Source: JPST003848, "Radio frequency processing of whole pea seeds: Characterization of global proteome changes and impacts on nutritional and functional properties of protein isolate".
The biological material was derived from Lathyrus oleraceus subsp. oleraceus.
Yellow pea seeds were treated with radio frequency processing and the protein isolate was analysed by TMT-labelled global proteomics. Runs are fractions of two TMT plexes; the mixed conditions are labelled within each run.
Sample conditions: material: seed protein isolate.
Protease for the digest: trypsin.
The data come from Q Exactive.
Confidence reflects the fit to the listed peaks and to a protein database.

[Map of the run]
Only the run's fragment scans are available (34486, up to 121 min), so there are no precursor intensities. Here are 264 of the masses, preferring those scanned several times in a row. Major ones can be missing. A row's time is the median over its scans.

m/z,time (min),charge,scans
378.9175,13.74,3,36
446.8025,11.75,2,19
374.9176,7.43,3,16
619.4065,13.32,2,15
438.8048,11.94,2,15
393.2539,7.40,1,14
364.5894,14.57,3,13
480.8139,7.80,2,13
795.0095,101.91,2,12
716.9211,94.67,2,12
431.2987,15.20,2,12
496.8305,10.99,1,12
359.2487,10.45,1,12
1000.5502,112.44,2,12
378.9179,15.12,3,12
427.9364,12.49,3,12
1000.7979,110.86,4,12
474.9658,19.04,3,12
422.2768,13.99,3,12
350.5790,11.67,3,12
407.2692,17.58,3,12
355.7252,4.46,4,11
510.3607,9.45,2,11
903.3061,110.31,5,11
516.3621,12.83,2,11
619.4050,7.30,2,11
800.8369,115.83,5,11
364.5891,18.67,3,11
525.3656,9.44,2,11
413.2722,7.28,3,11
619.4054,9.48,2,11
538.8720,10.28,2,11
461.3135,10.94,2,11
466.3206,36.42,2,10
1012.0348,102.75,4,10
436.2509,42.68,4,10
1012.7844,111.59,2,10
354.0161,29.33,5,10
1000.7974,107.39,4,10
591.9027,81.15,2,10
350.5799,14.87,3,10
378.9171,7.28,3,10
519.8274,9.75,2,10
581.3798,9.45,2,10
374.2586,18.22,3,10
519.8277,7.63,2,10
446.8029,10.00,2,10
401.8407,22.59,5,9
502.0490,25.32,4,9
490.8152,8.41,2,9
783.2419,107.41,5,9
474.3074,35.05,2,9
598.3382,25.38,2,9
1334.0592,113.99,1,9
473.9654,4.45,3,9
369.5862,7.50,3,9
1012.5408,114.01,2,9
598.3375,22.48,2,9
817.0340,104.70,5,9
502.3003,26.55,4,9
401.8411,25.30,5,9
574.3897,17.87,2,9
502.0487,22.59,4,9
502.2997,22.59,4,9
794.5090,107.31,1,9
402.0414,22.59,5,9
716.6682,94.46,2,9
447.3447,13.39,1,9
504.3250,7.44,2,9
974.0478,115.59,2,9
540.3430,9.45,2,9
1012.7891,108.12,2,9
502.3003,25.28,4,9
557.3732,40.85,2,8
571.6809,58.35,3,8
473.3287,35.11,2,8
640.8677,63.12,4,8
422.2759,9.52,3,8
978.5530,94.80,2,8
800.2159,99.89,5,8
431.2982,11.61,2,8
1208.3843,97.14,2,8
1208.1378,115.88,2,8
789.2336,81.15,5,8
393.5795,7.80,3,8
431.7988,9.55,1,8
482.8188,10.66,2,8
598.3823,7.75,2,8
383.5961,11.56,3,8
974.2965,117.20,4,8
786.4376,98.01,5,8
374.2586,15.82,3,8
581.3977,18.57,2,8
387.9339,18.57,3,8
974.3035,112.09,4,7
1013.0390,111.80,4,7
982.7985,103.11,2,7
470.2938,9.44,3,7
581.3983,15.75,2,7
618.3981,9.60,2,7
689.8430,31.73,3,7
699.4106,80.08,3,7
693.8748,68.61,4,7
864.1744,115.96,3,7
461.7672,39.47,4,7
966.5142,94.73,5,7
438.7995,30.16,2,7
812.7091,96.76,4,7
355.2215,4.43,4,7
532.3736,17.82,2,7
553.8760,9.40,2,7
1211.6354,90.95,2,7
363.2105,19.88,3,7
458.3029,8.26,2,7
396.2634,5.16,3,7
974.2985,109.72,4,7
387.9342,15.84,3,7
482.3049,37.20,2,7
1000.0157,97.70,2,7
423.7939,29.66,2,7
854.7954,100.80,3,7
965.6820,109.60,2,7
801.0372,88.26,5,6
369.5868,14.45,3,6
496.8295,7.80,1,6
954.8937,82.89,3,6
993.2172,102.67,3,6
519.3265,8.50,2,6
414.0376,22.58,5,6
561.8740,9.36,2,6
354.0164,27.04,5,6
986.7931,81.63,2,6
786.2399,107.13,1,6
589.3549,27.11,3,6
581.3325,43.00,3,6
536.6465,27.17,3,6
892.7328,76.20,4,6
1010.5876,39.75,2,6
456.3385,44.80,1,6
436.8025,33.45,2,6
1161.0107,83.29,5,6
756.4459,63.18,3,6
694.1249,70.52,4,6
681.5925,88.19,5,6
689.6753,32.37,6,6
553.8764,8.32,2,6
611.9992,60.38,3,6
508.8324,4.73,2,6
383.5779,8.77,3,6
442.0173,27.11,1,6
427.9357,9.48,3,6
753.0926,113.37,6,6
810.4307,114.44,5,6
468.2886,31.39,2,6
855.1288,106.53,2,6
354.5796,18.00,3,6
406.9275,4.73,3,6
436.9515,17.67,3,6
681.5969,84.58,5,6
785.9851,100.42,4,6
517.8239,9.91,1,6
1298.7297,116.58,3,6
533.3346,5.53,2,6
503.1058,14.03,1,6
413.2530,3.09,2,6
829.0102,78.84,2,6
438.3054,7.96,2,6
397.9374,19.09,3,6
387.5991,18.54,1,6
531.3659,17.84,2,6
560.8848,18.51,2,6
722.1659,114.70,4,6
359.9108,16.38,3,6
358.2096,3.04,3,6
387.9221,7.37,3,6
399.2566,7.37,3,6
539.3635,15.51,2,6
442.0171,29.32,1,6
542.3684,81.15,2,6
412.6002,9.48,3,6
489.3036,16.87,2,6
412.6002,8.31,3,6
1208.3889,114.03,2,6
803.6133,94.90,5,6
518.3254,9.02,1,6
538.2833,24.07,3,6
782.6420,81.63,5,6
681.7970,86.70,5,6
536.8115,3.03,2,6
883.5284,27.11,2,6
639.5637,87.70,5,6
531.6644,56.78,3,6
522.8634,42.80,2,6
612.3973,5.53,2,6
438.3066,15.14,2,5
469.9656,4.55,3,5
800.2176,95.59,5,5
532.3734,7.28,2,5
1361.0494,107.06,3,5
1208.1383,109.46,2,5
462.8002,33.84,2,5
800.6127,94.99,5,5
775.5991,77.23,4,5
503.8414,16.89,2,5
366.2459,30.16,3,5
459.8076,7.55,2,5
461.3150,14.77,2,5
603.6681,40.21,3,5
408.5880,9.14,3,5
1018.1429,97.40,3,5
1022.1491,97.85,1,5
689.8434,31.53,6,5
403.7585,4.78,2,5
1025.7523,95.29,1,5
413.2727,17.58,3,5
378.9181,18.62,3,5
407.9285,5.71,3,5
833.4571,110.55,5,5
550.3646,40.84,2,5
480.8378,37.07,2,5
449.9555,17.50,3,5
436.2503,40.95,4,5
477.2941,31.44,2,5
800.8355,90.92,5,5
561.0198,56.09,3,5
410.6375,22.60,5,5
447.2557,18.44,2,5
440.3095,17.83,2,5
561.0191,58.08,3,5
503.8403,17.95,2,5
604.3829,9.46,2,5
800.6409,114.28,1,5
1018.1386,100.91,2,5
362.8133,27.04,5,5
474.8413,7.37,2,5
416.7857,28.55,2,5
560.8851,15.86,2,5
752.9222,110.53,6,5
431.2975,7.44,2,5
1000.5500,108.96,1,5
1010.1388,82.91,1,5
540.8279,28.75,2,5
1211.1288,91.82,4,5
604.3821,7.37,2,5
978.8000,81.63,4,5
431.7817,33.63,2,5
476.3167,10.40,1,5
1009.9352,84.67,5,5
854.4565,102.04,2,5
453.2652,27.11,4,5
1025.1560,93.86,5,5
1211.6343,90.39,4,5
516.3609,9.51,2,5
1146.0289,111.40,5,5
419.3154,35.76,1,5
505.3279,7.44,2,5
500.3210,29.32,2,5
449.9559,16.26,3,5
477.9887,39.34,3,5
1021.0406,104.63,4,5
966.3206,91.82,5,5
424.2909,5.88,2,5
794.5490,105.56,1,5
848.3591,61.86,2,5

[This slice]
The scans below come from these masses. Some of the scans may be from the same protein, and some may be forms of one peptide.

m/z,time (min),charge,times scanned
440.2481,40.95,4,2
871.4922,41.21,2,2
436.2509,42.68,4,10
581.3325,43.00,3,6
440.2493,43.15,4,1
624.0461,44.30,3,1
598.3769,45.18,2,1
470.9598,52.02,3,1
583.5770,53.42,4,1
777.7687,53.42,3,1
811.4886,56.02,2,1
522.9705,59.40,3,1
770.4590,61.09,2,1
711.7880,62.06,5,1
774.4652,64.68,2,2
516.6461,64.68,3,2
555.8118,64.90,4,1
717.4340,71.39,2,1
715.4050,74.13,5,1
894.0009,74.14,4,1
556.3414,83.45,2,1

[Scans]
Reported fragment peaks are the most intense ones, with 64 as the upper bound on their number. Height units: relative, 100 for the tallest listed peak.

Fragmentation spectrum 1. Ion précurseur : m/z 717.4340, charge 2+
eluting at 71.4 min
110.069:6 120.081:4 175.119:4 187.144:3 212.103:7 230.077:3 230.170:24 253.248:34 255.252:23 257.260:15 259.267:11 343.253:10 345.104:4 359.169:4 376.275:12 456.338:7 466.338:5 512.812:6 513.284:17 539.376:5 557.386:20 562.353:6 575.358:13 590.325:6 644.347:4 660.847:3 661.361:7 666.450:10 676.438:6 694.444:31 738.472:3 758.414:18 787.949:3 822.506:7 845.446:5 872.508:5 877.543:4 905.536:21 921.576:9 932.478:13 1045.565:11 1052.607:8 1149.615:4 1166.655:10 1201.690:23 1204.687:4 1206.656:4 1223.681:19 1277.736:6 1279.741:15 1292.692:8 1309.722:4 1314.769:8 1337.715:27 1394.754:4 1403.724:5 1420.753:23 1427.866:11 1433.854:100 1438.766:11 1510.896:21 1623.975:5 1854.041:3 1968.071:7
Interpretation: (tmt)-PADVFLWK(tmt)
Assignment confidence: tentative, 60%
From: Reticulon-like protein (KIW84_045352, A0A9D4XIC9), if the peptide is right
Ions assigned: [(120.081, "immonium F"), (230.170, "intact tag"), (376.275, "y1"), (513.284, "b3"), (562.353, "y2"), (822.506, "y4"), (872.508, "b6"), (921.576, "y5"), (1433.854, "precursor")]

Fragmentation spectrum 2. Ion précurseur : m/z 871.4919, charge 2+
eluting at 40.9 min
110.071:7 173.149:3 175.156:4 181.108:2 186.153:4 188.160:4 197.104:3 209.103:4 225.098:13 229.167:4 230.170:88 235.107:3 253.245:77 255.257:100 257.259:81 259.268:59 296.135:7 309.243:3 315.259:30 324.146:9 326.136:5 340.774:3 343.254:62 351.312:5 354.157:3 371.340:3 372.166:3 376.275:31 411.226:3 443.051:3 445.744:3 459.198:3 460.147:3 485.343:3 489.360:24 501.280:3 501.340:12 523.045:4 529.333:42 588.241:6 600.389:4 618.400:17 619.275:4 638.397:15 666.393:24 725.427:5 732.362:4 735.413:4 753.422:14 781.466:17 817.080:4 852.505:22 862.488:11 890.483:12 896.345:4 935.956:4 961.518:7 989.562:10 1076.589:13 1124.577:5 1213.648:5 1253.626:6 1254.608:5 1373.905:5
Interpretation: (tmt)-LWHSHAYEIK(tmt)
Assignment confidence: firm, 99%
From: Oil body-associated protein 2A (KIW84_015179, A0A9D5BQ22)
Ions assigned: [(110.071, "immonium H"), (181.108, "HA-CO internal"), (197.104, "HS-CO internal"), (209.103, "HA internal"), (225.098, "HS internal"), (230.170, "intact tag"), (235.107, "AY internal"), (296.135, "SHA internal"), (315.259, "a1"), (324.146, "WH internal"), (343.254, "b1"), (372.166, "HAY internal"), (376.275, "y1"), (445.744, "b5²⁺"), (459.198, "SHAY internal"), (489.360, "y2"), (501.340, "a2"), (529.333, "b2"), (600.389, "y3-H2O"), (618.400, "y3"), (638.397, "a3"), (666.393, "b3"), (725.427, "a4"), (735.413, "b4-H2O"), (753.422, "b4"), (781.466, "y4"), (852.505, "y5"), (862.488, "precursor-H2O²⁺"), (890.483, "b5"), (961.518, "b6"), (989.562, "y6"), (1076.589, "y7"), (1124.577, "b7"), (1213.648, "y8"), (1253.626, "b8")]

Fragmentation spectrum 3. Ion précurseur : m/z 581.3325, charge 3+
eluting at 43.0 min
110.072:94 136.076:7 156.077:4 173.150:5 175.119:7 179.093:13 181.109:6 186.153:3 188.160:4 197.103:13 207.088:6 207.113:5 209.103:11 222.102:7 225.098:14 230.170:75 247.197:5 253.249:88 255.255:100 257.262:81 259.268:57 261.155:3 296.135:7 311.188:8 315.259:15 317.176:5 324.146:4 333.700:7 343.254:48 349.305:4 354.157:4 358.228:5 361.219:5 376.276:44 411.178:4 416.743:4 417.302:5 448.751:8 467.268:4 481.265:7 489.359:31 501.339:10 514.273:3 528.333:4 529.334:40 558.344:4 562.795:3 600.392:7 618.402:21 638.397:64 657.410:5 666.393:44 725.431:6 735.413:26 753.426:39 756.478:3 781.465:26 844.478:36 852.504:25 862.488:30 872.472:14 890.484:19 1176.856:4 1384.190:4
The same neutral mass as scan 2, in a different charge state, but 2 min later. The peaks in common include that scan's b3, b4, b5, y1, y2, y3, y4 and y5.
Interpretation: (tmt)-LWHSHAYEIK(tmt)
Assignment confidence: firm, 99%
From: Oil body-associated protein 2A (KIW84_015179, A0A9D5BQ22)
Ions assigned: [(110.072, "immonium H"), (136.076, "immonium Y"), (181.109, "HA-CO internal"), (197.103, "HS-CO internal"), (207.088, "HS-H2O internal"), (209.103, "HA internal"), (225.098, "HS internal"), (230.170, "intact tag"), (296.135, "SHA internal"), (315.259, "a1"), (324.146, "WH internal"), (333.700, "b3²⁺"), (343.254, "b1"), (376.276, "y1"), (411.178, "WHS internal"), (481.265, "b6²⁺"), (489.359, "y2"), (501.339, "a2"), (529.334, "b2"), (562.795, "b7²⁺"), (600.392, "y3-H2O"), (618.402, "y3"), (638.397, "a3"), (666.393, "b3"), (725.431, "a4"), (735.413, "b4-H2O"), (753.426, "b4"), (781.465, "y4"), (852.504, "y5"), (862.488, "a5"), (872.472, "b5-H2O"), (890.484, "b5")]

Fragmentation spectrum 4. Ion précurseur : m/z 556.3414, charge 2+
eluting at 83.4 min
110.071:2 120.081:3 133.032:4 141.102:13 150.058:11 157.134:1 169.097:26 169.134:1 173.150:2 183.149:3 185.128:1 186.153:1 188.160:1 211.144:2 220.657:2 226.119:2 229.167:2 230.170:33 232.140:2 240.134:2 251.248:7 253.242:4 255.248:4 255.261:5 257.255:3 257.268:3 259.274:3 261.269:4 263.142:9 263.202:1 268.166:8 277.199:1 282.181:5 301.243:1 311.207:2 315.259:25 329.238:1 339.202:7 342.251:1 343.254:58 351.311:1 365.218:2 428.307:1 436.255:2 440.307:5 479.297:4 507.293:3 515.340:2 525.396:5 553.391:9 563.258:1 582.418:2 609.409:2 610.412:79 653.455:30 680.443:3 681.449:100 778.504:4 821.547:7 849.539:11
Interpretation: (tmt)-LPLGAPALM
Assignment confidence: firm, 99%
From: Oil body-associated protein 2A (KIW84_015179, A0A9D5BQ22)
Ions assigned: [(141.102, "AP-CO internal"), (150.058, "y1"), (157.134, "AL-CO internal"), (169.097, "AP internal"), (183.149, "PL-CO internal"), (185.128, "AL internal"), (211.144, "PL internal"), (226.119, "GAP internal"), (230.170, "intact tag"), (240.134, "APA internal"), (263.142, "y2"), (268.166, "PLG internal"), (282.181, "PAL internal"), (315.259, "a1"), (339.202, "PLGA internal"), (343.254, "b1"), (436.255, "PLGAP internal"), (440.307, "b2"), (507.293, "PLGAPA internal"), (525.396, "a3"), (553.391, "b3"), (582.418, "a4"), (610.412, "b4"), (653.455, "a5"), (681.449, "b5"), (778.504, "b6"), (821.547, "a7"), (849.539, "b7")]

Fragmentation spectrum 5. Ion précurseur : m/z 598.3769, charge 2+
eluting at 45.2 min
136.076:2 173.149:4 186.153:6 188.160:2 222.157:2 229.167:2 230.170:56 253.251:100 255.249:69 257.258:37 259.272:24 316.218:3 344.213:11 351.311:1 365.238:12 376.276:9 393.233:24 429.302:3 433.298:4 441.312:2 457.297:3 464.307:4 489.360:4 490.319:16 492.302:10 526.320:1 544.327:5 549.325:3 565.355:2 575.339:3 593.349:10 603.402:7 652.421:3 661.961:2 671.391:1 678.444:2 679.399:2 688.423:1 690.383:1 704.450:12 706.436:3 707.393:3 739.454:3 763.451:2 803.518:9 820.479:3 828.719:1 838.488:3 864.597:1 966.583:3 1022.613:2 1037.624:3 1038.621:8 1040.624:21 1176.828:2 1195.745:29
Interpretation: (tmt)-YVTLGGK(tmt)
Assignment confidence: firm, 99%
From: Ras- protein rabc1 (KIW84_061139, A0A9D4W255)
Ions assigned: [(136.076, "immonium Y"), (230.170, "intact tag"), (344.213, "y5-NH3²⁺"), (365.238, "a1"), (376.276, "y1"), (393.233, "b1"), (433.298, "y2"), (464.307, "a2"), (490.319, "y3"), (492.302, "b2"), (565.355, "a3"), (575.339, "b3-H2O"), (593.349, "b3"), (603.402, "y4"), (688.423, "b4-H2O"), (704.450, "y5"), (706.436, "b4"), (763.451, "b5"), (803.518, "y6"), (820.479, "b6"), (1195.745, "precursor")]

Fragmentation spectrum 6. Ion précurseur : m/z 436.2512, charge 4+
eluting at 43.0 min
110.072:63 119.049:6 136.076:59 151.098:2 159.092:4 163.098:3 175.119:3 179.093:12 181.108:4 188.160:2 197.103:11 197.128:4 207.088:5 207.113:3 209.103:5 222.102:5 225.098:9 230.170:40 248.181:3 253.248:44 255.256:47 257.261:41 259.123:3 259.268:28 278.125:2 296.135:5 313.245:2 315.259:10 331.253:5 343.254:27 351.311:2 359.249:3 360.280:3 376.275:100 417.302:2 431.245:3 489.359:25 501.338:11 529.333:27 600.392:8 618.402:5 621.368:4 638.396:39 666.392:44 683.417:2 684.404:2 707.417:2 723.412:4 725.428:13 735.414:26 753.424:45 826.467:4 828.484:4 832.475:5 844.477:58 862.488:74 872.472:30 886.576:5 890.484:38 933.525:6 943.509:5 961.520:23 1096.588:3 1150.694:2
Same neutral mass as scan 3, in a different charge state and at about the same time. Recurring here: that scan's b1, b2, b3, b4, b5, y1, y2 and y3.
Interpretation: (tmt)-LWHSHAYEIK(tmt)
Assignment confidence: firm, 99%
From: Oil body-associated protein 2A (KIW84_015179, A0A9D5BQ22)
Ions assigned: [(110.072, "immonium H"), (136.076, "immonium Y"), (159.092, "immonium W"), (181.108, "HA-CO internal"), (197.103, "HS-CO internal"), (207.088, "HS-H2O internal"), (209.103, "HA internal"), (225.098, "HS internal"), (230.170, "intact tag"), (278.125, "SHA-H2O internal"), (296.135, "SHA internal"), (315.259, "a1"), (343.254, "b1"), (359.249, "y1-NH3"), (376.275, "y1"), (489.359, "y2"), (501.338, "a2"), (529.333, "b2"), (600.392, "y3-H2O"), (618.402, "y3"), (638.396, "a3"), (666.392, "b3"), (725.428, "a4"), (735.414, "b4-H2O"), (753.424, "b4"), (862.488, "a5"), (872.472, "b5-H2O"), (890.484, "b5"), (933.525, "a6"), (943.509, "b6-H2O"), (961.520, "b6")]

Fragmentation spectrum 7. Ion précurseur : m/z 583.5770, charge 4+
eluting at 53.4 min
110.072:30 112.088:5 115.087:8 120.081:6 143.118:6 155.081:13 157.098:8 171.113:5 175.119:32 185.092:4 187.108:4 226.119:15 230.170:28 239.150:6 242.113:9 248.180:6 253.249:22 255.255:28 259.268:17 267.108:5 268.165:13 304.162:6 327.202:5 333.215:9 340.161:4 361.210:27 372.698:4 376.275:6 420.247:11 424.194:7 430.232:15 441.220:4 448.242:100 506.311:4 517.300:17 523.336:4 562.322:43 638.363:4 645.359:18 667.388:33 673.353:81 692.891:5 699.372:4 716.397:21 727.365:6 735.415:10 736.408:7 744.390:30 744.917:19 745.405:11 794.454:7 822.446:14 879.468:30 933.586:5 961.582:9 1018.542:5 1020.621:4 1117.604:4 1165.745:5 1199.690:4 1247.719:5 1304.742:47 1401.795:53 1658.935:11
Interpretation: (tmt)-MSPQAVSPGLVRPDLLHER
Assignment confidence: firm, 99%
From: Oil body-associated protein 2A (KIW84_015179, A0A9D5BQ22)
Ions assigned: [(110.072, "immonium H"), (112.088, "immonium R-NH3"), (143.118, "AV-CO internal"), (155.081, "PG internal"), (157.098, "SP-CO internal"), (171.113, "AV internal"), (175.119, "y1"), (185.092, "SP internal"), (187.108, "VS internal"), (226.119, "PQ internal"), (230.170, "intact tag"), (242.113, "SPG internal"), (267.108, "HE internal"), (268.165, "PGL internal"), (304.162, "y2"), (333.215, "a1"), (361.210, "b1"), (420.247, "a2"), (424.194, "y3-NH3"), (430.232, "b2-H2O"), (441.220, "y3"), (448.242, "b2"), (517.300, "a3"), (523.336, "PGLVR internal"), (645.359, "a4"), (667.388, "y5"), (673.353, "b4"), (692.891, "y12-NH3²⁺"), (716.397, "a5"), (727.365, "b5-NH3"), (736.408, "y13-NH3²⁺"), (744.390, "b5"), (744.917, "y13²⁺"), (794.454, "y14²⁺"), (879.468, "y7"), (1018.542, "y8-NH3"), (1117.604, "y9-NH3"), (1247.719, "y10"), (1304.742, "y11"), (1401.795, "y12"), (1658.935, "y15")]

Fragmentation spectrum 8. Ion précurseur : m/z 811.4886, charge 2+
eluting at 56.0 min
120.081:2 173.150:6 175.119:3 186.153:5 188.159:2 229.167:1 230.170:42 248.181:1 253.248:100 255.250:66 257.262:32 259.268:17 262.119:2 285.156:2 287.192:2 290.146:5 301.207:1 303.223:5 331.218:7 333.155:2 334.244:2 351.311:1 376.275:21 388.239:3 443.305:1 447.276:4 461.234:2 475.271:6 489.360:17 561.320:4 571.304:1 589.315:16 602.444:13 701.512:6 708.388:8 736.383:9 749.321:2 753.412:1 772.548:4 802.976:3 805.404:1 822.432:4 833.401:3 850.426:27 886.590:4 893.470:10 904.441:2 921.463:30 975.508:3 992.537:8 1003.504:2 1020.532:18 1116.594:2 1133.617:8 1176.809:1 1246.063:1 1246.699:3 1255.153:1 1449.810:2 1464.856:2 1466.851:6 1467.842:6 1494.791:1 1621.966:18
Interpretation: (tmt)-TGSNFNAVILK(tmt)
Assignment confidence: firm, 99%
From: 60S ribosomal protein L18 (KIW84_064091, A0A9D5AAL6)
Ions assigned: [(120.081, "immonium F"), (230.170, "intact tag"), (285.156, "NAV internal"), (303.223, "a1"), (331.218, "b1"), (333.155, "FNA internal"), (376.275, "y1"), (388.239, "b2"), (447.276, "a3"), (475.271, "b3"), (489.360, "y2"), (561.320, "a4"), (571.304, "b4-H2O"), (589.315, "b4"), (602.444, "y3"), (701.512, "y4"), (708.388, "a5"), (736.383, "b5"), (772.548, "y5"), (802.976, "precursor-NH3²⁺"), (822.432, "a6"), (833.401, "b6-NH3"), (850.426, "b6"), (886.590, "y6"), (893.470, "a7"), (904.441, "b7-NH3"), (921.463, "b7"), (992.537, "a8"), (1003.504, "b8-NH3"), (1020.532, "b8"), (1116.594, "b9-NH3"), (1133.617, "b9"), (1246.699, "b10"), (1621.966, "precursor")]

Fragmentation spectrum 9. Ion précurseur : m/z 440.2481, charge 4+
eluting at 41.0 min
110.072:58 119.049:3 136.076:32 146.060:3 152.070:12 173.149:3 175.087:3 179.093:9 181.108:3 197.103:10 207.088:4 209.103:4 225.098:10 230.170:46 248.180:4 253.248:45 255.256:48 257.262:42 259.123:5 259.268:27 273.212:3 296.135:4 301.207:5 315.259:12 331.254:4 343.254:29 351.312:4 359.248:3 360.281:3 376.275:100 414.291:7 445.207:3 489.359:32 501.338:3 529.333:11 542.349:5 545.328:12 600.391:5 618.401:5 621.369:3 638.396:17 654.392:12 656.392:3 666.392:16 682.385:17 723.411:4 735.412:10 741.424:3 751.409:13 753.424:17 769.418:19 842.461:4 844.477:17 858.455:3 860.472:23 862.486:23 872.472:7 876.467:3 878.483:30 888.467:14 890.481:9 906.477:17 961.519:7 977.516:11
Interpretation: (tmt)-LW(ox)HSHAYEIK(tmt)
Assignment confidence: speculative, 35%
Also possible: (tmt)-LWHSH(ox)AYEIK(tmt), speculative, 20%; (tmt)-LWH(ox)SHAYEIK(tmt), speculative, 15%
The doubt is over which residue is modified.
From: Oil body-associated protein 2A (KIW84_015179, A0A9D5BQ22), if the peptide is right
Ions assigned (best match): [(110.072, "immonium H"), (136.076, "immonium Y"), (181.108, "HA-CO internal"), (197.103, "HS-CO internal"), (207.088, "HS-H2O internal"), (209.103, "HA internal"), (225.098, "HS internal"), (230.170, "intact tag"), (296.135, "SHA internal"), (315.259, "a1"), (343.254, "b1"), (359.248, "y1-NH3"), (376.275, "y1"), (489.359, "y2"), (545.328, "b2"), (600.391, "y3-H2O"), (618.401, "y3"), (654.392, "a3"), (682.385, "b3"), (741.424, "a4"), (751.409, "b4-H2O"), (769.418, "b4"), (878.483, "a5"), (888.467, "b5-H2O"), (906.477, "b5"), (977.516, "b6")]

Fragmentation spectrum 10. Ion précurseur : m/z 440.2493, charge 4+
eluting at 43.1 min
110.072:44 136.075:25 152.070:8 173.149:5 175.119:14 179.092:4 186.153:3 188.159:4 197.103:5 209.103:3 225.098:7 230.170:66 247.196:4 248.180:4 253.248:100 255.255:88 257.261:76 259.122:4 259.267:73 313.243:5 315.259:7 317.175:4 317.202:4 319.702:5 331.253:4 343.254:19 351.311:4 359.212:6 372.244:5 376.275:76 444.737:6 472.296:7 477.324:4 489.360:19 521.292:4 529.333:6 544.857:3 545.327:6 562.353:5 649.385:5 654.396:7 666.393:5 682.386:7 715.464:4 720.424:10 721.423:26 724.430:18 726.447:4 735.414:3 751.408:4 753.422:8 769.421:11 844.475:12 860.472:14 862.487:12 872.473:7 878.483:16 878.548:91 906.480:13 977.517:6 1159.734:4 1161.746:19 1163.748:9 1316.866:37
Interpretation: (tmt)-LW(ox)HSHAYEIK(tmt)
Assignment confidence: speculative, 30%
Also possible: (tmt)-LWH(ox)SHAYEIK(tmt), speculative, 25%; (tmt)-LWHSH(ox)AYEIK(tmt), speculative, 20%
The doubt is over which residue is modified.
From: Oil body-associated protein 2A (KIW84_015179, A0A9D5BQ22), if the peptide is right
Ions assigned (best match): [(110.072, "immonium H"), (136.075, "immonium Y"), (230.170, "intact tag"), (315.259, "a1"), (343.254, "b1"), (376.275, "y1"), (444.737, "b5-H2O²⁺"), (489.360, "y2"), (545.327, "b2"), (654.396, "a3"), (682.386, "b3"), (751.408, "b4-H2O"), (769.421, "b4"), (878.483, "a5"), (906.480, "b5"), (977.517, "b6")]

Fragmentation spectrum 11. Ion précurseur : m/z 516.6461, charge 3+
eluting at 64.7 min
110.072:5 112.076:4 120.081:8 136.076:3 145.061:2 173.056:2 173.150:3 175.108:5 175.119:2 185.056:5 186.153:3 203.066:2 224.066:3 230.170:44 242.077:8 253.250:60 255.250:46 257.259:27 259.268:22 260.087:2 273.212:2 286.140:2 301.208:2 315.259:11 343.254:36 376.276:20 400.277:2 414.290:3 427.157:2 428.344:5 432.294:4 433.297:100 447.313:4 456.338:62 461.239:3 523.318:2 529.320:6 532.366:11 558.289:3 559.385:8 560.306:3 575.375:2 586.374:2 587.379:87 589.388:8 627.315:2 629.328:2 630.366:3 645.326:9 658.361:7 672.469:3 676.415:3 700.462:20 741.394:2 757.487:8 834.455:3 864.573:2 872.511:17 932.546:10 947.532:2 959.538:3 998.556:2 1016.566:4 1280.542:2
Interpretation: (tmt)-LLMIGDSGVGK(tmt)
Assignment confidence: firm, 99%
From: Ras- protein rabc1 (KIW84_061139, A0A9D4W255)
Ions assigned: [(145.061, "SG internal"), (173.056, "GD internal"), (185.056, "DS-H2O internal"), (203.066, "DS internal"), (230.170, "intact tag"), (242.077, "GDS-H2O internal"), (260.087, "GDS internal"), (286.140, "IGD internal"), (315.259, "a1"), (343.254, "b1"), (376.276, "y1"), (428.344, "a2"), (433.297, "y2"), (456.338, "b2"), (532.366, "y3"), (559.385, "a3"), (587.379, "b3"), (589.388, "y4"), (672.469, "a4"), (676.415, "y5"), (700.462, "b4"), (757.487, "b5"), (872.511, "b6"), (959.538, "b7"), (998.556, "b8-H2O"), (1016.566, "b8")]

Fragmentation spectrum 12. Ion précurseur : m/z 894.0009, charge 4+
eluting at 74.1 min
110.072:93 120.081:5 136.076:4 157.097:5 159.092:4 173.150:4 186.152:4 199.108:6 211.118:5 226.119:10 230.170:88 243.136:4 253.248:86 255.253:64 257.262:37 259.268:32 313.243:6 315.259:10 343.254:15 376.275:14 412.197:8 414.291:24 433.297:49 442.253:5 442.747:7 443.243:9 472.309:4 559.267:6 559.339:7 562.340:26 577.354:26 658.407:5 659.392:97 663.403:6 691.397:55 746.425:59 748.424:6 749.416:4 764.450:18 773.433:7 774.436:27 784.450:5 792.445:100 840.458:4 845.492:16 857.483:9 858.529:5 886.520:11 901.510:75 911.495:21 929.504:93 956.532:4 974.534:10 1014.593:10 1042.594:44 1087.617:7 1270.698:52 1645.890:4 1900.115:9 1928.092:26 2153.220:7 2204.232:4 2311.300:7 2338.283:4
Interpretation: (tmt)-IAYNTHLIDVSNK(tmt)PQWFLEVSPEGK(tmt)
Assignment confidence: firm, 99%
From: glutathione transferase (KIW84_033383, A0A9D4Y163)
Ions assigned: [(110.072, "immonium H"), (120.081, "immonium F"), (136.076, "immonium Y"), (159.092, "immonium W"), (226.119, "PQ internal"), (230.170, "intact tag"), (243.136, "LE internal"), (315.259, "a1"), (343.254, "b1"), (376.275, "y1"), (412.197, "PQW internal"), (414.291, "b2"), (433.297, "y2"), (472.309, "NK(tmt) internal"), (559.267, "PQWF internal"), (559.339, "b3-H2O"), (562.340, "y3"), (577.354, "b3"), (658.407, "VSNK(tmt) internal"), (659.392, "y4"), (663.403, "a4"), (691.397, "b4"), (746.425, "y5"), (764.450, "a5"), (774.436, "b5-H2O"), (792.445, "b5"), (845.492, "y6"), (901.510, "a6"), (911.495, "b6-H2O"), (929.504, "b6"), (956.532, "y7-H2O"), (974.534, "y7"), (1014.593, "a7"), (1042.594, "b7"), (1087.617, "y8"), (1270.698, "b9"), (1645.890, "y12"), (1900.115, "a13"), (1928.092, "b13"), (2153.220, "b15")]

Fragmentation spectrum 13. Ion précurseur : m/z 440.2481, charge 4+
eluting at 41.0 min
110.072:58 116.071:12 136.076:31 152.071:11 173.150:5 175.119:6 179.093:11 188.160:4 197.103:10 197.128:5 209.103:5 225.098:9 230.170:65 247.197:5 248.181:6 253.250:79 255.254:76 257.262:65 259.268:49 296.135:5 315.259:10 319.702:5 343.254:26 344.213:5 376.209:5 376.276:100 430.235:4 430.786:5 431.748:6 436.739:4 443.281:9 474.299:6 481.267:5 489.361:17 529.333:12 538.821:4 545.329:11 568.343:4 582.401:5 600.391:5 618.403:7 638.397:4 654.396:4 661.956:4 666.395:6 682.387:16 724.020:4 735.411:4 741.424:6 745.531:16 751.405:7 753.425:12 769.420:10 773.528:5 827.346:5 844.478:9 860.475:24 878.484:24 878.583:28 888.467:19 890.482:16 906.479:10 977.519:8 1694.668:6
Interpretation: (tmt)-LWHSH(ox)AYEIK(tmt)
Assignment confidence: speculative, 35%
Also possible: (tmt)-LWH(ox)SHAYEIK(tmt), speculative, 30%; (tmt)-LW(ox)HSHAYEIK(tmt), speculative, 10%
The doubt is over which residue is modified.
From: Oil body-associated protein 2A (KIW84_015179, A0A9D5BQ22), if the peptide is right
Ions assigned (best match): [(110.072, "immonium H"), (136.076, "immonium Y"), (230.170, "intact tag"), (315.259, "a1"), (343.254, "b1"), (376.276, "y1"), (489.361, "y2"), (529.333, "b2"), (600.391, "y3-H2O"), (618.403, "y3"), (638.397, "a3"), (666.395, "b3"), (735.411, "b4-H2O"), (753.425, "b4"), (878.484, "a5"), (888.467, "b5-H2O"), (906.479, "b5"), (977.519, "b6")]

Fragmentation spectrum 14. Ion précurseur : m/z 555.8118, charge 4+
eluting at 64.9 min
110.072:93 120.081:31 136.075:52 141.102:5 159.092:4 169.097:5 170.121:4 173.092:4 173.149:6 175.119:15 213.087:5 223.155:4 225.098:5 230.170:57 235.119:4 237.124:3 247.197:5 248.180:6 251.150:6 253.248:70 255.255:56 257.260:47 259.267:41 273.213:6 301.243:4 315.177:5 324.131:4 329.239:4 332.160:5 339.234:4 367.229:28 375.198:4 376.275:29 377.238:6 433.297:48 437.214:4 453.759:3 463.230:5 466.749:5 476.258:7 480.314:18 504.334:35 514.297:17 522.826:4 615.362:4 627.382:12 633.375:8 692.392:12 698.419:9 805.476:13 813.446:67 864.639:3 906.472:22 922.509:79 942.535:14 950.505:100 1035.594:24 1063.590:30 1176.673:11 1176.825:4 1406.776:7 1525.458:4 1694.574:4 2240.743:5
Interpretation: (tmt)-FHIADHLLFTYEAGK(tmt)
Assignment confidence: firm, 99%
From: Phytocyanin domain-containing protein (KIW84_060719, A0A9D4W0E6)
Ions assigned: [(110.072, "immonium H"), (120.081, "immonium F"), (136.075, "immonium Y"), (223.155, "HI-CO internal"), (230.170, "intact tag"), (251.150, "HI internal"), (324.131, "ADH internal"), (376.275, "y1"), (377.238, "b1"), (433.297, "y2"), (437.214, "HIAD internal"), (466.749, "b6-H2O²⁺"), (504.334, "y3"), (514.297, "b2"), (615.362, "y4-H2O"), (627.382, "b3"), (633.375, "y4"), (698.419, "b4"), (813.446, "b5"), (922.509, "a6"), (950.505, "b6"), (1035.594, "a7"), (1063.590, "b7"), (1176.673, "b8"), (1406.776, "b10-H2O")]

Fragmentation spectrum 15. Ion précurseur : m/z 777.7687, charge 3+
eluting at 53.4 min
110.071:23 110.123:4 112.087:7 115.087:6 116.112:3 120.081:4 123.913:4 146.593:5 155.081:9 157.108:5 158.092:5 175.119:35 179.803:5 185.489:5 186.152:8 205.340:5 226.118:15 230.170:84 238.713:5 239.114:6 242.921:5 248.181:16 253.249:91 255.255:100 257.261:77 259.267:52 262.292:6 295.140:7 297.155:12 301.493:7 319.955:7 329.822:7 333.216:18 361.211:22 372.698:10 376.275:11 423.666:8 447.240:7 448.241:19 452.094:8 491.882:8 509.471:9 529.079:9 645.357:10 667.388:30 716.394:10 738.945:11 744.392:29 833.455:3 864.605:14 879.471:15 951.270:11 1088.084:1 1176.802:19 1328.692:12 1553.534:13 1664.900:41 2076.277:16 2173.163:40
Same neutral mass as scan 7, in a different charge state and at about the same time. Shared peaks include that scan's b1, b2, b5, y1, y5 and y7.
Interpretation: (tmt)-MSPQAVSPGLVRPDLLHER
Assignment confidence: good, 85%
From: Oil body-associated protein 2A (KIW84_015179, A0A9D5BQ22)
Ions assigned: [(110.071, "immonium H"), (112.087, "immonium R-NH3"), (157.108, "y1-H2O"), (158.092, "y1-NH3"), (175.119, "y1"), (230.170, "intact tag"), (297.155, "PQA internal"), (333.216, "a1"), (361.211, "b1"), (448.241, "b2"), (667.388, "y5"), (716.394, "a5"), (744.392, "b5"), (879.471, "y7"), (1664.900, "b14")]

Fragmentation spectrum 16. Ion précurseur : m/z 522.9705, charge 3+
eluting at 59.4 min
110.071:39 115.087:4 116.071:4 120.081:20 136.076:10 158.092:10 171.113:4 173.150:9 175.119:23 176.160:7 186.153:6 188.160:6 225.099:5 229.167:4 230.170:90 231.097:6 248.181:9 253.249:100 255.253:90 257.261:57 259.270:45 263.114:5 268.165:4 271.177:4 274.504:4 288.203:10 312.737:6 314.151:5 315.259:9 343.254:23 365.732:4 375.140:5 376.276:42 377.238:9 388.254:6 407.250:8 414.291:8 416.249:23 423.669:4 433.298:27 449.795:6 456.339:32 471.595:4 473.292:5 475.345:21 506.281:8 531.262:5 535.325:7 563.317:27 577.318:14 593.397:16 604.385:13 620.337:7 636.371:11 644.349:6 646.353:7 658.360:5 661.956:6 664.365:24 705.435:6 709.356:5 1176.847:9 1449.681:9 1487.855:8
Interpretation: (tmt)-WFTPTTEVK(tmt)
Assignment confidence: firm, 99%
From: Uncharacterized protein (KIW84_061705, A0A9D4W350)
Ions assigned: [(120.081, "immonium F"), (230.170, "intact tag"), (376.276, "y1"), (388.254, "a1"), (416.249, "b1"), (475.345, "y2"), (535.325, "a2"), (563.317, "b2"), (604.385, "y3"), (636.371, "a3"), (646.353, "b3-H2O"), (664.365, "b3"), (705.435, "y4")]

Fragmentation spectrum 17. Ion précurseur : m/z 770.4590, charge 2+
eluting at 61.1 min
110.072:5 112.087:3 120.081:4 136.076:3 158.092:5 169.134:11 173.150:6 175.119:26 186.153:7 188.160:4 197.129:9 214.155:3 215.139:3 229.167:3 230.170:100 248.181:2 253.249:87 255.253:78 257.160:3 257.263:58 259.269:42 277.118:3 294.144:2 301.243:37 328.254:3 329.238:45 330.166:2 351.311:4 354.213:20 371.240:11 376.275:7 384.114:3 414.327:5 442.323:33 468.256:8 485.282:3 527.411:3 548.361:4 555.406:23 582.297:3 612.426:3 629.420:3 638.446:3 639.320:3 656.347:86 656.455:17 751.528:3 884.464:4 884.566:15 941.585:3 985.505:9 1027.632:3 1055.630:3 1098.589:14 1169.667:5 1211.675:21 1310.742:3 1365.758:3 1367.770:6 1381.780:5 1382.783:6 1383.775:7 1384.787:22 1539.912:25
Interpretation: (tmt)-VLLTLDGNNPVR
Assignment confidence: firm, 99%
From: N-carbamoylputrescine amidase (KIW84_057219, A0A9D4X2J8)
Ions assigned: [(112.087, "immonium R-NH3"), (158.092, "y1-NH3"), (169.134, "PV-CO internal"), (175.119, "y1"), (197.129, "PV internal"), (215.139, "LT internal"), (230.170, "intact tag"), (257.160, "y2-NH3"), (301.243, "a1"), (329.238, "b1"), (330.166, "TLD internal"), (354.213, "y3-NH3"), (371.240, "y3"), (414.327, "a2"), (442.323, "b2"), (468.256, "y4-NH3"), (485.282, "y4"), (527.411, "a3"), (555.406, "b3"), (582.297, "y5-NH3"), (638.446, "b4-H2O"), (639.320, "y6-NH3"), (656.347, "y6"), (656.455, "b4"), (751.528, "b5-H2O"), (884.464, "y8"), (884.566, "b6"), (941.585, "b7"), (985.505, "y9"), (1027.632, "a8"), (1055.630, "b8"), (1098.589, "y10"), (1169.667, "b9"), (1211.675, "y11"), (1539.912, "precursor")]

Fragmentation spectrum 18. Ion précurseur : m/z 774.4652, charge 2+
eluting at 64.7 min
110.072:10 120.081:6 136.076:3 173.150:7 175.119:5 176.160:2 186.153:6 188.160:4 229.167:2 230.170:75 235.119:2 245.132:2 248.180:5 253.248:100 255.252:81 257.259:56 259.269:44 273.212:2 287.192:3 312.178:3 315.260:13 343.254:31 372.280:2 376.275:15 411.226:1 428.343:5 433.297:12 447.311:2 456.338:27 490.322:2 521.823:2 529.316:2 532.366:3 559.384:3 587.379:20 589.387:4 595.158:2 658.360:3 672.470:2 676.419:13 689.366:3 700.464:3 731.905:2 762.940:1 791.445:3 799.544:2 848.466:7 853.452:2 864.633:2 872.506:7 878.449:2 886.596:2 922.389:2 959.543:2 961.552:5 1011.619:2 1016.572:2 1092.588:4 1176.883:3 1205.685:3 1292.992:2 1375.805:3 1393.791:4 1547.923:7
The same neutral mass as scan 11, at another charge and at about the same time. Recurring here: that scan's b6, b7, b8, y1, y2, y3, y4 and y5.
Interpretation: (tmt)-LLMIGDSGVGK(tmt)
Assignment confidence: firm, 99%
From: Ras- protein rabc1 (KIW84_061139, A0A9D4W255)
Ions assigned: [(230.170, "intact tag"), (315.260, "a1"), (343.254, "b1"), (376.275, "y1"), (428.343, "a2"), (433.297, "y2"), (456.338, "b2"), (532.366, "y3"), (559.384, "a3"), (587.379, "b3"), (589.387, "y4"), (672.470, "a4"), (676.419, "y5"), (700.464, "b4"), (791.445, "y6"), (848.466, "y7"), (872.506, "b6"), (959.543, "b7"), (961.552, "y8"), (1016.572, "b8"), (1092.588, "y9"), (1205.685, "y10"), (1547.923, "precursor")]

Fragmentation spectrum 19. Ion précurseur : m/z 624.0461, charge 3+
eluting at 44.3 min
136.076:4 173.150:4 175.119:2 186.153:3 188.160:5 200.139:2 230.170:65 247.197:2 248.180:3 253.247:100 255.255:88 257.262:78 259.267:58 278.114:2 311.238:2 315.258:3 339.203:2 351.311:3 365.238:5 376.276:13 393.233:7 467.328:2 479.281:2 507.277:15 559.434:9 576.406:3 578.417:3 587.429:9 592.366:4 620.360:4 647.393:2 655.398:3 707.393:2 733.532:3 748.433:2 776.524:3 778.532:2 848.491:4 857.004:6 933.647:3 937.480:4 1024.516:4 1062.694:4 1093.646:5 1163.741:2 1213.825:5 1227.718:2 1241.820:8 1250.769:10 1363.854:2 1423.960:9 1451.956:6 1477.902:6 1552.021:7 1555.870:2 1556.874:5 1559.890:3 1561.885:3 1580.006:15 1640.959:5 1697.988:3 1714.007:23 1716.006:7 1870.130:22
Interpretation: (tmt)-YNISTESIK(tmt)K(tmt)
Assignment confidence: good, 90%
From: Oil body-associated protein 2A (KIW84_015179, A0A9D5BQ22)
Ions assigned: [(136.076, "immonium Y"), (230.170, "intact tag"), (365.238, "a1"), (376.276, "y1"), (393.233, "b1"), (467.328, "y4²⁺"), (479.281, "a2"), (507.277, "b2"), (592.366, "a3"), (620.360, "b3"), (707.393, "b4"), (733.532, "y2"), (933.647, "y4"), (937.480, "b6"), (1024.516, "b7"), (1062.694, "y5"), (1163.741, "y6"), (1250.769, "y7"), (1363.854, "y8"), (1477.902, "y9"), (1870.130, "precursor")]

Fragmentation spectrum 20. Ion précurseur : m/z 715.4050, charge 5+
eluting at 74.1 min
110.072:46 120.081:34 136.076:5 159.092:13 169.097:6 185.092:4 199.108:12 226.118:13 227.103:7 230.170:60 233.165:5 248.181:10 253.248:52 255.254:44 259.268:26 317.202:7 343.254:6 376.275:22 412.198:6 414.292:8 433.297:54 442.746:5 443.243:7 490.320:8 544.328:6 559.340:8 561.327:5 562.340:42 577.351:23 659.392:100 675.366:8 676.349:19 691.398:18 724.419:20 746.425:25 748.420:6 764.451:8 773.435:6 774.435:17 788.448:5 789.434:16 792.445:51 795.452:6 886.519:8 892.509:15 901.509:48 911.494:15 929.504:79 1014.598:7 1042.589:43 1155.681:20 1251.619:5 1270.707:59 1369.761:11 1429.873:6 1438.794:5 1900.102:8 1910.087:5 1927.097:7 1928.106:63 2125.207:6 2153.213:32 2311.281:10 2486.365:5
Same neutral mass as scan 12, at another charge and at about the same time. The peaks in common include scan 12's b9, b13, b15, y1, y2, y3, y4 and y5.
Interpretation: (tmt)-IAYNTHLIDVSNK(tmt)PQWFLEVSPEGK(tmt)
Assignment confidence: firm, 99%
From: glutathione transferase (KIW84_033383, A0A9D4Y163)
Ions assigned: [(110.072, "immonium H"), (120.081, "immonium F"), (136.076, "immonium Y"), (159.092, "immonium W"), (185.092, "SP internal"), (199.108, "PE-CO internal"), (226.118, "PQ internal"), (227.103, "PE internal"), (230.170, "intact tag"), (343.254, "b1"), (376.275, "y1"), (412.198, "PQW internal"), (414.292, "b2"), (433.297, "y2"), (544.328, "y3-H2O"), (559.340, "b3-H2O"), (562.340, "y3"), (577.351, "b3"), (659.392, "y4"), (691.398, "b4"), (746.425, "y5"), (764.451, "a5"), (774.435, "b5-H2O"), (792.445, "b5"), (901.509, "a6"), (911.494, "b6-H2O"), (929.504, "b6"), (1014.598, "a7"), (1042.589, "b7"), (1155.681, "b8"), (1270.707, "b9"), (1369.761, "b10"), (1438.794, "b11-H2O"), (1900.102, "a13"), (1910.087, "b13-H2O"), (1928.106, "b13"), (2125.207, "a15"), (2153.213, "b15"), (2486.365, "b17")]

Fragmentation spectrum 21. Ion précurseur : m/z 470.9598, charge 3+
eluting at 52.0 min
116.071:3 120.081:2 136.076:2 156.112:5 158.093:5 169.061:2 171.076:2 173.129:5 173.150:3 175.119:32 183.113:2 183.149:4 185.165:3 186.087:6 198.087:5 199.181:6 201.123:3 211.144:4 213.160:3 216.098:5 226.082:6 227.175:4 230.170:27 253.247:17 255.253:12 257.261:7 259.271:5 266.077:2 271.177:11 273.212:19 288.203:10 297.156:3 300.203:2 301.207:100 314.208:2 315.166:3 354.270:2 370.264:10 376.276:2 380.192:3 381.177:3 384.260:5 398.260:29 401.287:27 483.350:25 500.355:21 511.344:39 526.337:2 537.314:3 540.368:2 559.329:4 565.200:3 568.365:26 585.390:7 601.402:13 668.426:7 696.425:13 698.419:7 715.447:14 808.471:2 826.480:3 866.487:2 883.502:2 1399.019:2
Interpretation: (tmt)-APLGQNTVLLR
Assignment confidence: firm, 99%
From: 60S ribosomal protein L18 (KIW84_064091, A0A9D5AAL6)
Ions assigned: [(158.093, "y1-NH3"), (173.129, "TV-CO internal"), (175.119, "y1"), (183.113, "TV-H2O internal"), (183.149, "PL-CO internal"), (185.165, "VL-CO internal"), (186.087, "GQ internal"), (198.087, "NT-H2O internal"), (199.181, "LL-CO internal"), (201.123, "TV internal"), (211.144, "PL internal"), (213.160, "VL internal"), (216.098, "NT internal"), (227.175, "LL internal"), (230.170, "intact tag"), (271.177, "y2-NH3"), (273.212, "a1"), (288.203, "y2"), (297.156, "NTV-H2O internal"), (301.207, "b1"), (314.208, "TVL internal"), (315.166, "NTV internal"), (370.264, "a2"), (384.260, "y3-NH3"), (398.260, "b2"), (401.287, "y3"), (483.350, "a3"), (500.355, "y4"), (511.344, "b3"), (540.368, "a4"), (568.365, "b4"), (601.402, "y5"), (668.426, "a5"), (696.425, "b5"), (698.419, "y6-NH3"), (715.447, "y6"), (826.480, "y7-NH3"), (883.502, "y8-NH3")]

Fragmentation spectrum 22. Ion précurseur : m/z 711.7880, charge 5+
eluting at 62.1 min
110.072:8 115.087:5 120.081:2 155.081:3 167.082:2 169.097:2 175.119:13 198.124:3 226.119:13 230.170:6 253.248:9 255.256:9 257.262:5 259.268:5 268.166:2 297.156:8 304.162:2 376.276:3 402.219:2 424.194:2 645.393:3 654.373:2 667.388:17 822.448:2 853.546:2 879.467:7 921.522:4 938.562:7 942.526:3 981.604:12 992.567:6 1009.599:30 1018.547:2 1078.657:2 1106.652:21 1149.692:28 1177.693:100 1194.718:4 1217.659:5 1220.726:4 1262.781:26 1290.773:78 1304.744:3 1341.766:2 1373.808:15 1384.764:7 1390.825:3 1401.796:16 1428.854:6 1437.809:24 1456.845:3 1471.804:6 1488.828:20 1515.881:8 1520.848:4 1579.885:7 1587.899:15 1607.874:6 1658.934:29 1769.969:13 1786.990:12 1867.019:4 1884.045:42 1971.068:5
Against scan 15, this peptide measures about 1223.62 Da heavier. The peaks in common include that scan's y1, y5 and y7.
Interpretation: (tmt)-GDRLPLGAPALM(ox)M(ox)SPQAVSPGLVRPDLLHER
Assignment confidence: firm, 99%
From: Oil body-associated protein 2A (KIW84_015179, A0A9D5BQ22)
Ions assigned: [(110.072, "immonium H"), (155.081, "PG internal"), (169.097, "AP internal"), (175.119, "y1"), (198.124, "PQ-CO internal"), (226.119, "PQ internal"), (230.170, "intact tag"), (268.166, "PLG internal"), (297.156, "PQA internal"), (304.162, "y2"), (402.219, "b2"), (424.194, "y3-NH3"), (654.373, "b4-NH3"), (667.388, "y5"), (879.467, "y7"), (938.562, "b7"), (942.526, "y17²⁺"), (981.604, "a8"), (992.567, "b8-NH3"), (1009.599, "b8"), (1018.547, "y8-NH3"), (1078.657, "a9"), (1106.652, "b9"), (1149.692, "a10"), (1177.693, "b10"), (1262.781, "a11"), (1290.773, "b11"), (1304.744, "y11"), (1373.808, "b12-CH4SO"), (1384.764, "y12-NH3"), (1401.796, "y12"), (1437.809, "b12"), (1471.804, "y13-NH3"), (1488.828, "y13"), (1520.848, "b13-CH4SO"), (1587.899, "y14"), (1607.874, "b14-CH4SO"), (1658.934, "y15"), (1769.969, "y16-NH3"), (1786.990, "y16"), (1867.019, "y17-NH3"), (1884.045, "y17"), (1971.068, "y18")]

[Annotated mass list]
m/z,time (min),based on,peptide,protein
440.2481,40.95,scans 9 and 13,(tmt)-LW(ox)HSHAYEIK(tmt) (only a guess),"Oil body-associated protein 2A (A0A9D5BQ22), if the peptide is right"
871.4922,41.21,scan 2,(tmt)-LWHSHAYEIK(tmt),Oil body-associated protein 2A (A0A9D5BQ22)
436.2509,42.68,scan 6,(tmt)-LWHSHAYEIK(tmt),Oil body-associated protein 2A (A0A9D5BQ22)
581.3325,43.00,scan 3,(tmt)-LWHSHAYEIK(tmt),Oil body-associated protein 2A (A0A9D5BQ22)
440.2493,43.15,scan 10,(tmt)-LW(ox)HSHAYEIK(tmt) (only a guess),"Oil body-associated protein 2A (A0A9D5BQ22), if the peptide is right"
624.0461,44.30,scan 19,(tmt)-YNISTESIK(tmt)K(tmt),Oil body-associated protein 2A (A0A9D5BQ22)
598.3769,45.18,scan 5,(tmt)-YVTLGGK(tmt),Ras- protein rabc1 (A0A9D4W255)
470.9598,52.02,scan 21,(tmt)-APLGQNTVLLR,60S ribosomal protein L18 (A0A9D5AAL6)
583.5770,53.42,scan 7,(tmt)-MSPQAVSPGLVRPDLLHER,Oil body-associated protein 2A (A0A9D5BQ22)
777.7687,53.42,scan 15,(tmt)-MSPQAVSPGLVRPDLLHER,Oil body-associated protein 2A (A0A9D5BQ22)
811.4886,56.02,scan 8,(tmt)-TGSNFNAVILK(tmt),60S ribosomal protein L18 (A0A9D5AAL6)
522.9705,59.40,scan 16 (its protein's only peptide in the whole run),(tmt)-WFTPTTEVK(tmt),Uncharacterized protein (A0A9D4W350) (rests on one peptide)
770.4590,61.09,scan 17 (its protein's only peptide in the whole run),(tmt)-VLLTLDGNNPVR,N-carbamoylputrescine amidase (A0A9D4X2J8) (rests on one peptide)
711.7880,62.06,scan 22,(tmt)-GDRLPLGAPALM(ox)M(ox)SPQAVSPGLVRPDLLHER,Oil body-associated protein 2A (A0A9D5BQ22)
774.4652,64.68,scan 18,(tmt)-LLMIGDSGVGK(tmt),Ras- protein rabc1 (A0A9D4W255)
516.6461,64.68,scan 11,(tmt)-LLMIGDSGVGK(tmt),Ras- protein rabc1 (A0A9D4W255)
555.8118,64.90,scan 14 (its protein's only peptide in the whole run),(tmt)-FHIADHLLFTYEAGK(tmt),Phytocyanin domain-containing protein (A0A9D4W0E6) (rests on one peptide)
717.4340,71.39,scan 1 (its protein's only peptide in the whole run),(tmt)-PADVFLWK(tmt) (uncertain),"Reticulon-like protein (A0A9D4XIC9), if the peptide is right (rests on one peptide)"
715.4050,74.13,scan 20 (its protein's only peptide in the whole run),(tmt)-IAYNTHLIDVSNK(tmt)PQWFLEVSPEGK(tmt),glutathione transferase (A0A9D4Y163) (rests on one peptide)
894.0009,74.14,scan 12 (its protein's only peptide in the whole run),(tmt)-IAYNTHLIDVSNK(tmt)PQWFLEVSPEGK(tmt),glutathione transferase (A0A9D4Y163) (rests on one peptide)
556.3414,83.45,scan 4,(tmt)-LPLGAPALM,Oil body-associated protein 2A (A0A9D5BQ22)

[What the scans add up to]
- Scans 2, 3, 4, 6, 7, 15, 19 and 22: 5 peptides of Oil body-associated protein 2A (KIW84_015179, A0A9D5BQ22). These scans cover residues 116-125, 162-192 and 196-205 of its 246 residues. Scans 9, 10 and 13 may belong here too.
- Scans 5, 11 and 18: 2 peptides of Ras- protein rabc1 (KIW84_061139, A0A9D4W255). These scans cover residues 19-29 and 56-62 of its 214 residues.
- Scans 8 and 21: 2 peptides of 60S ribosomal protein L18 (KIW84_064091, A0A9D5AAL6). These scans cover residues 65-75 and 154-164 of its 212 residues.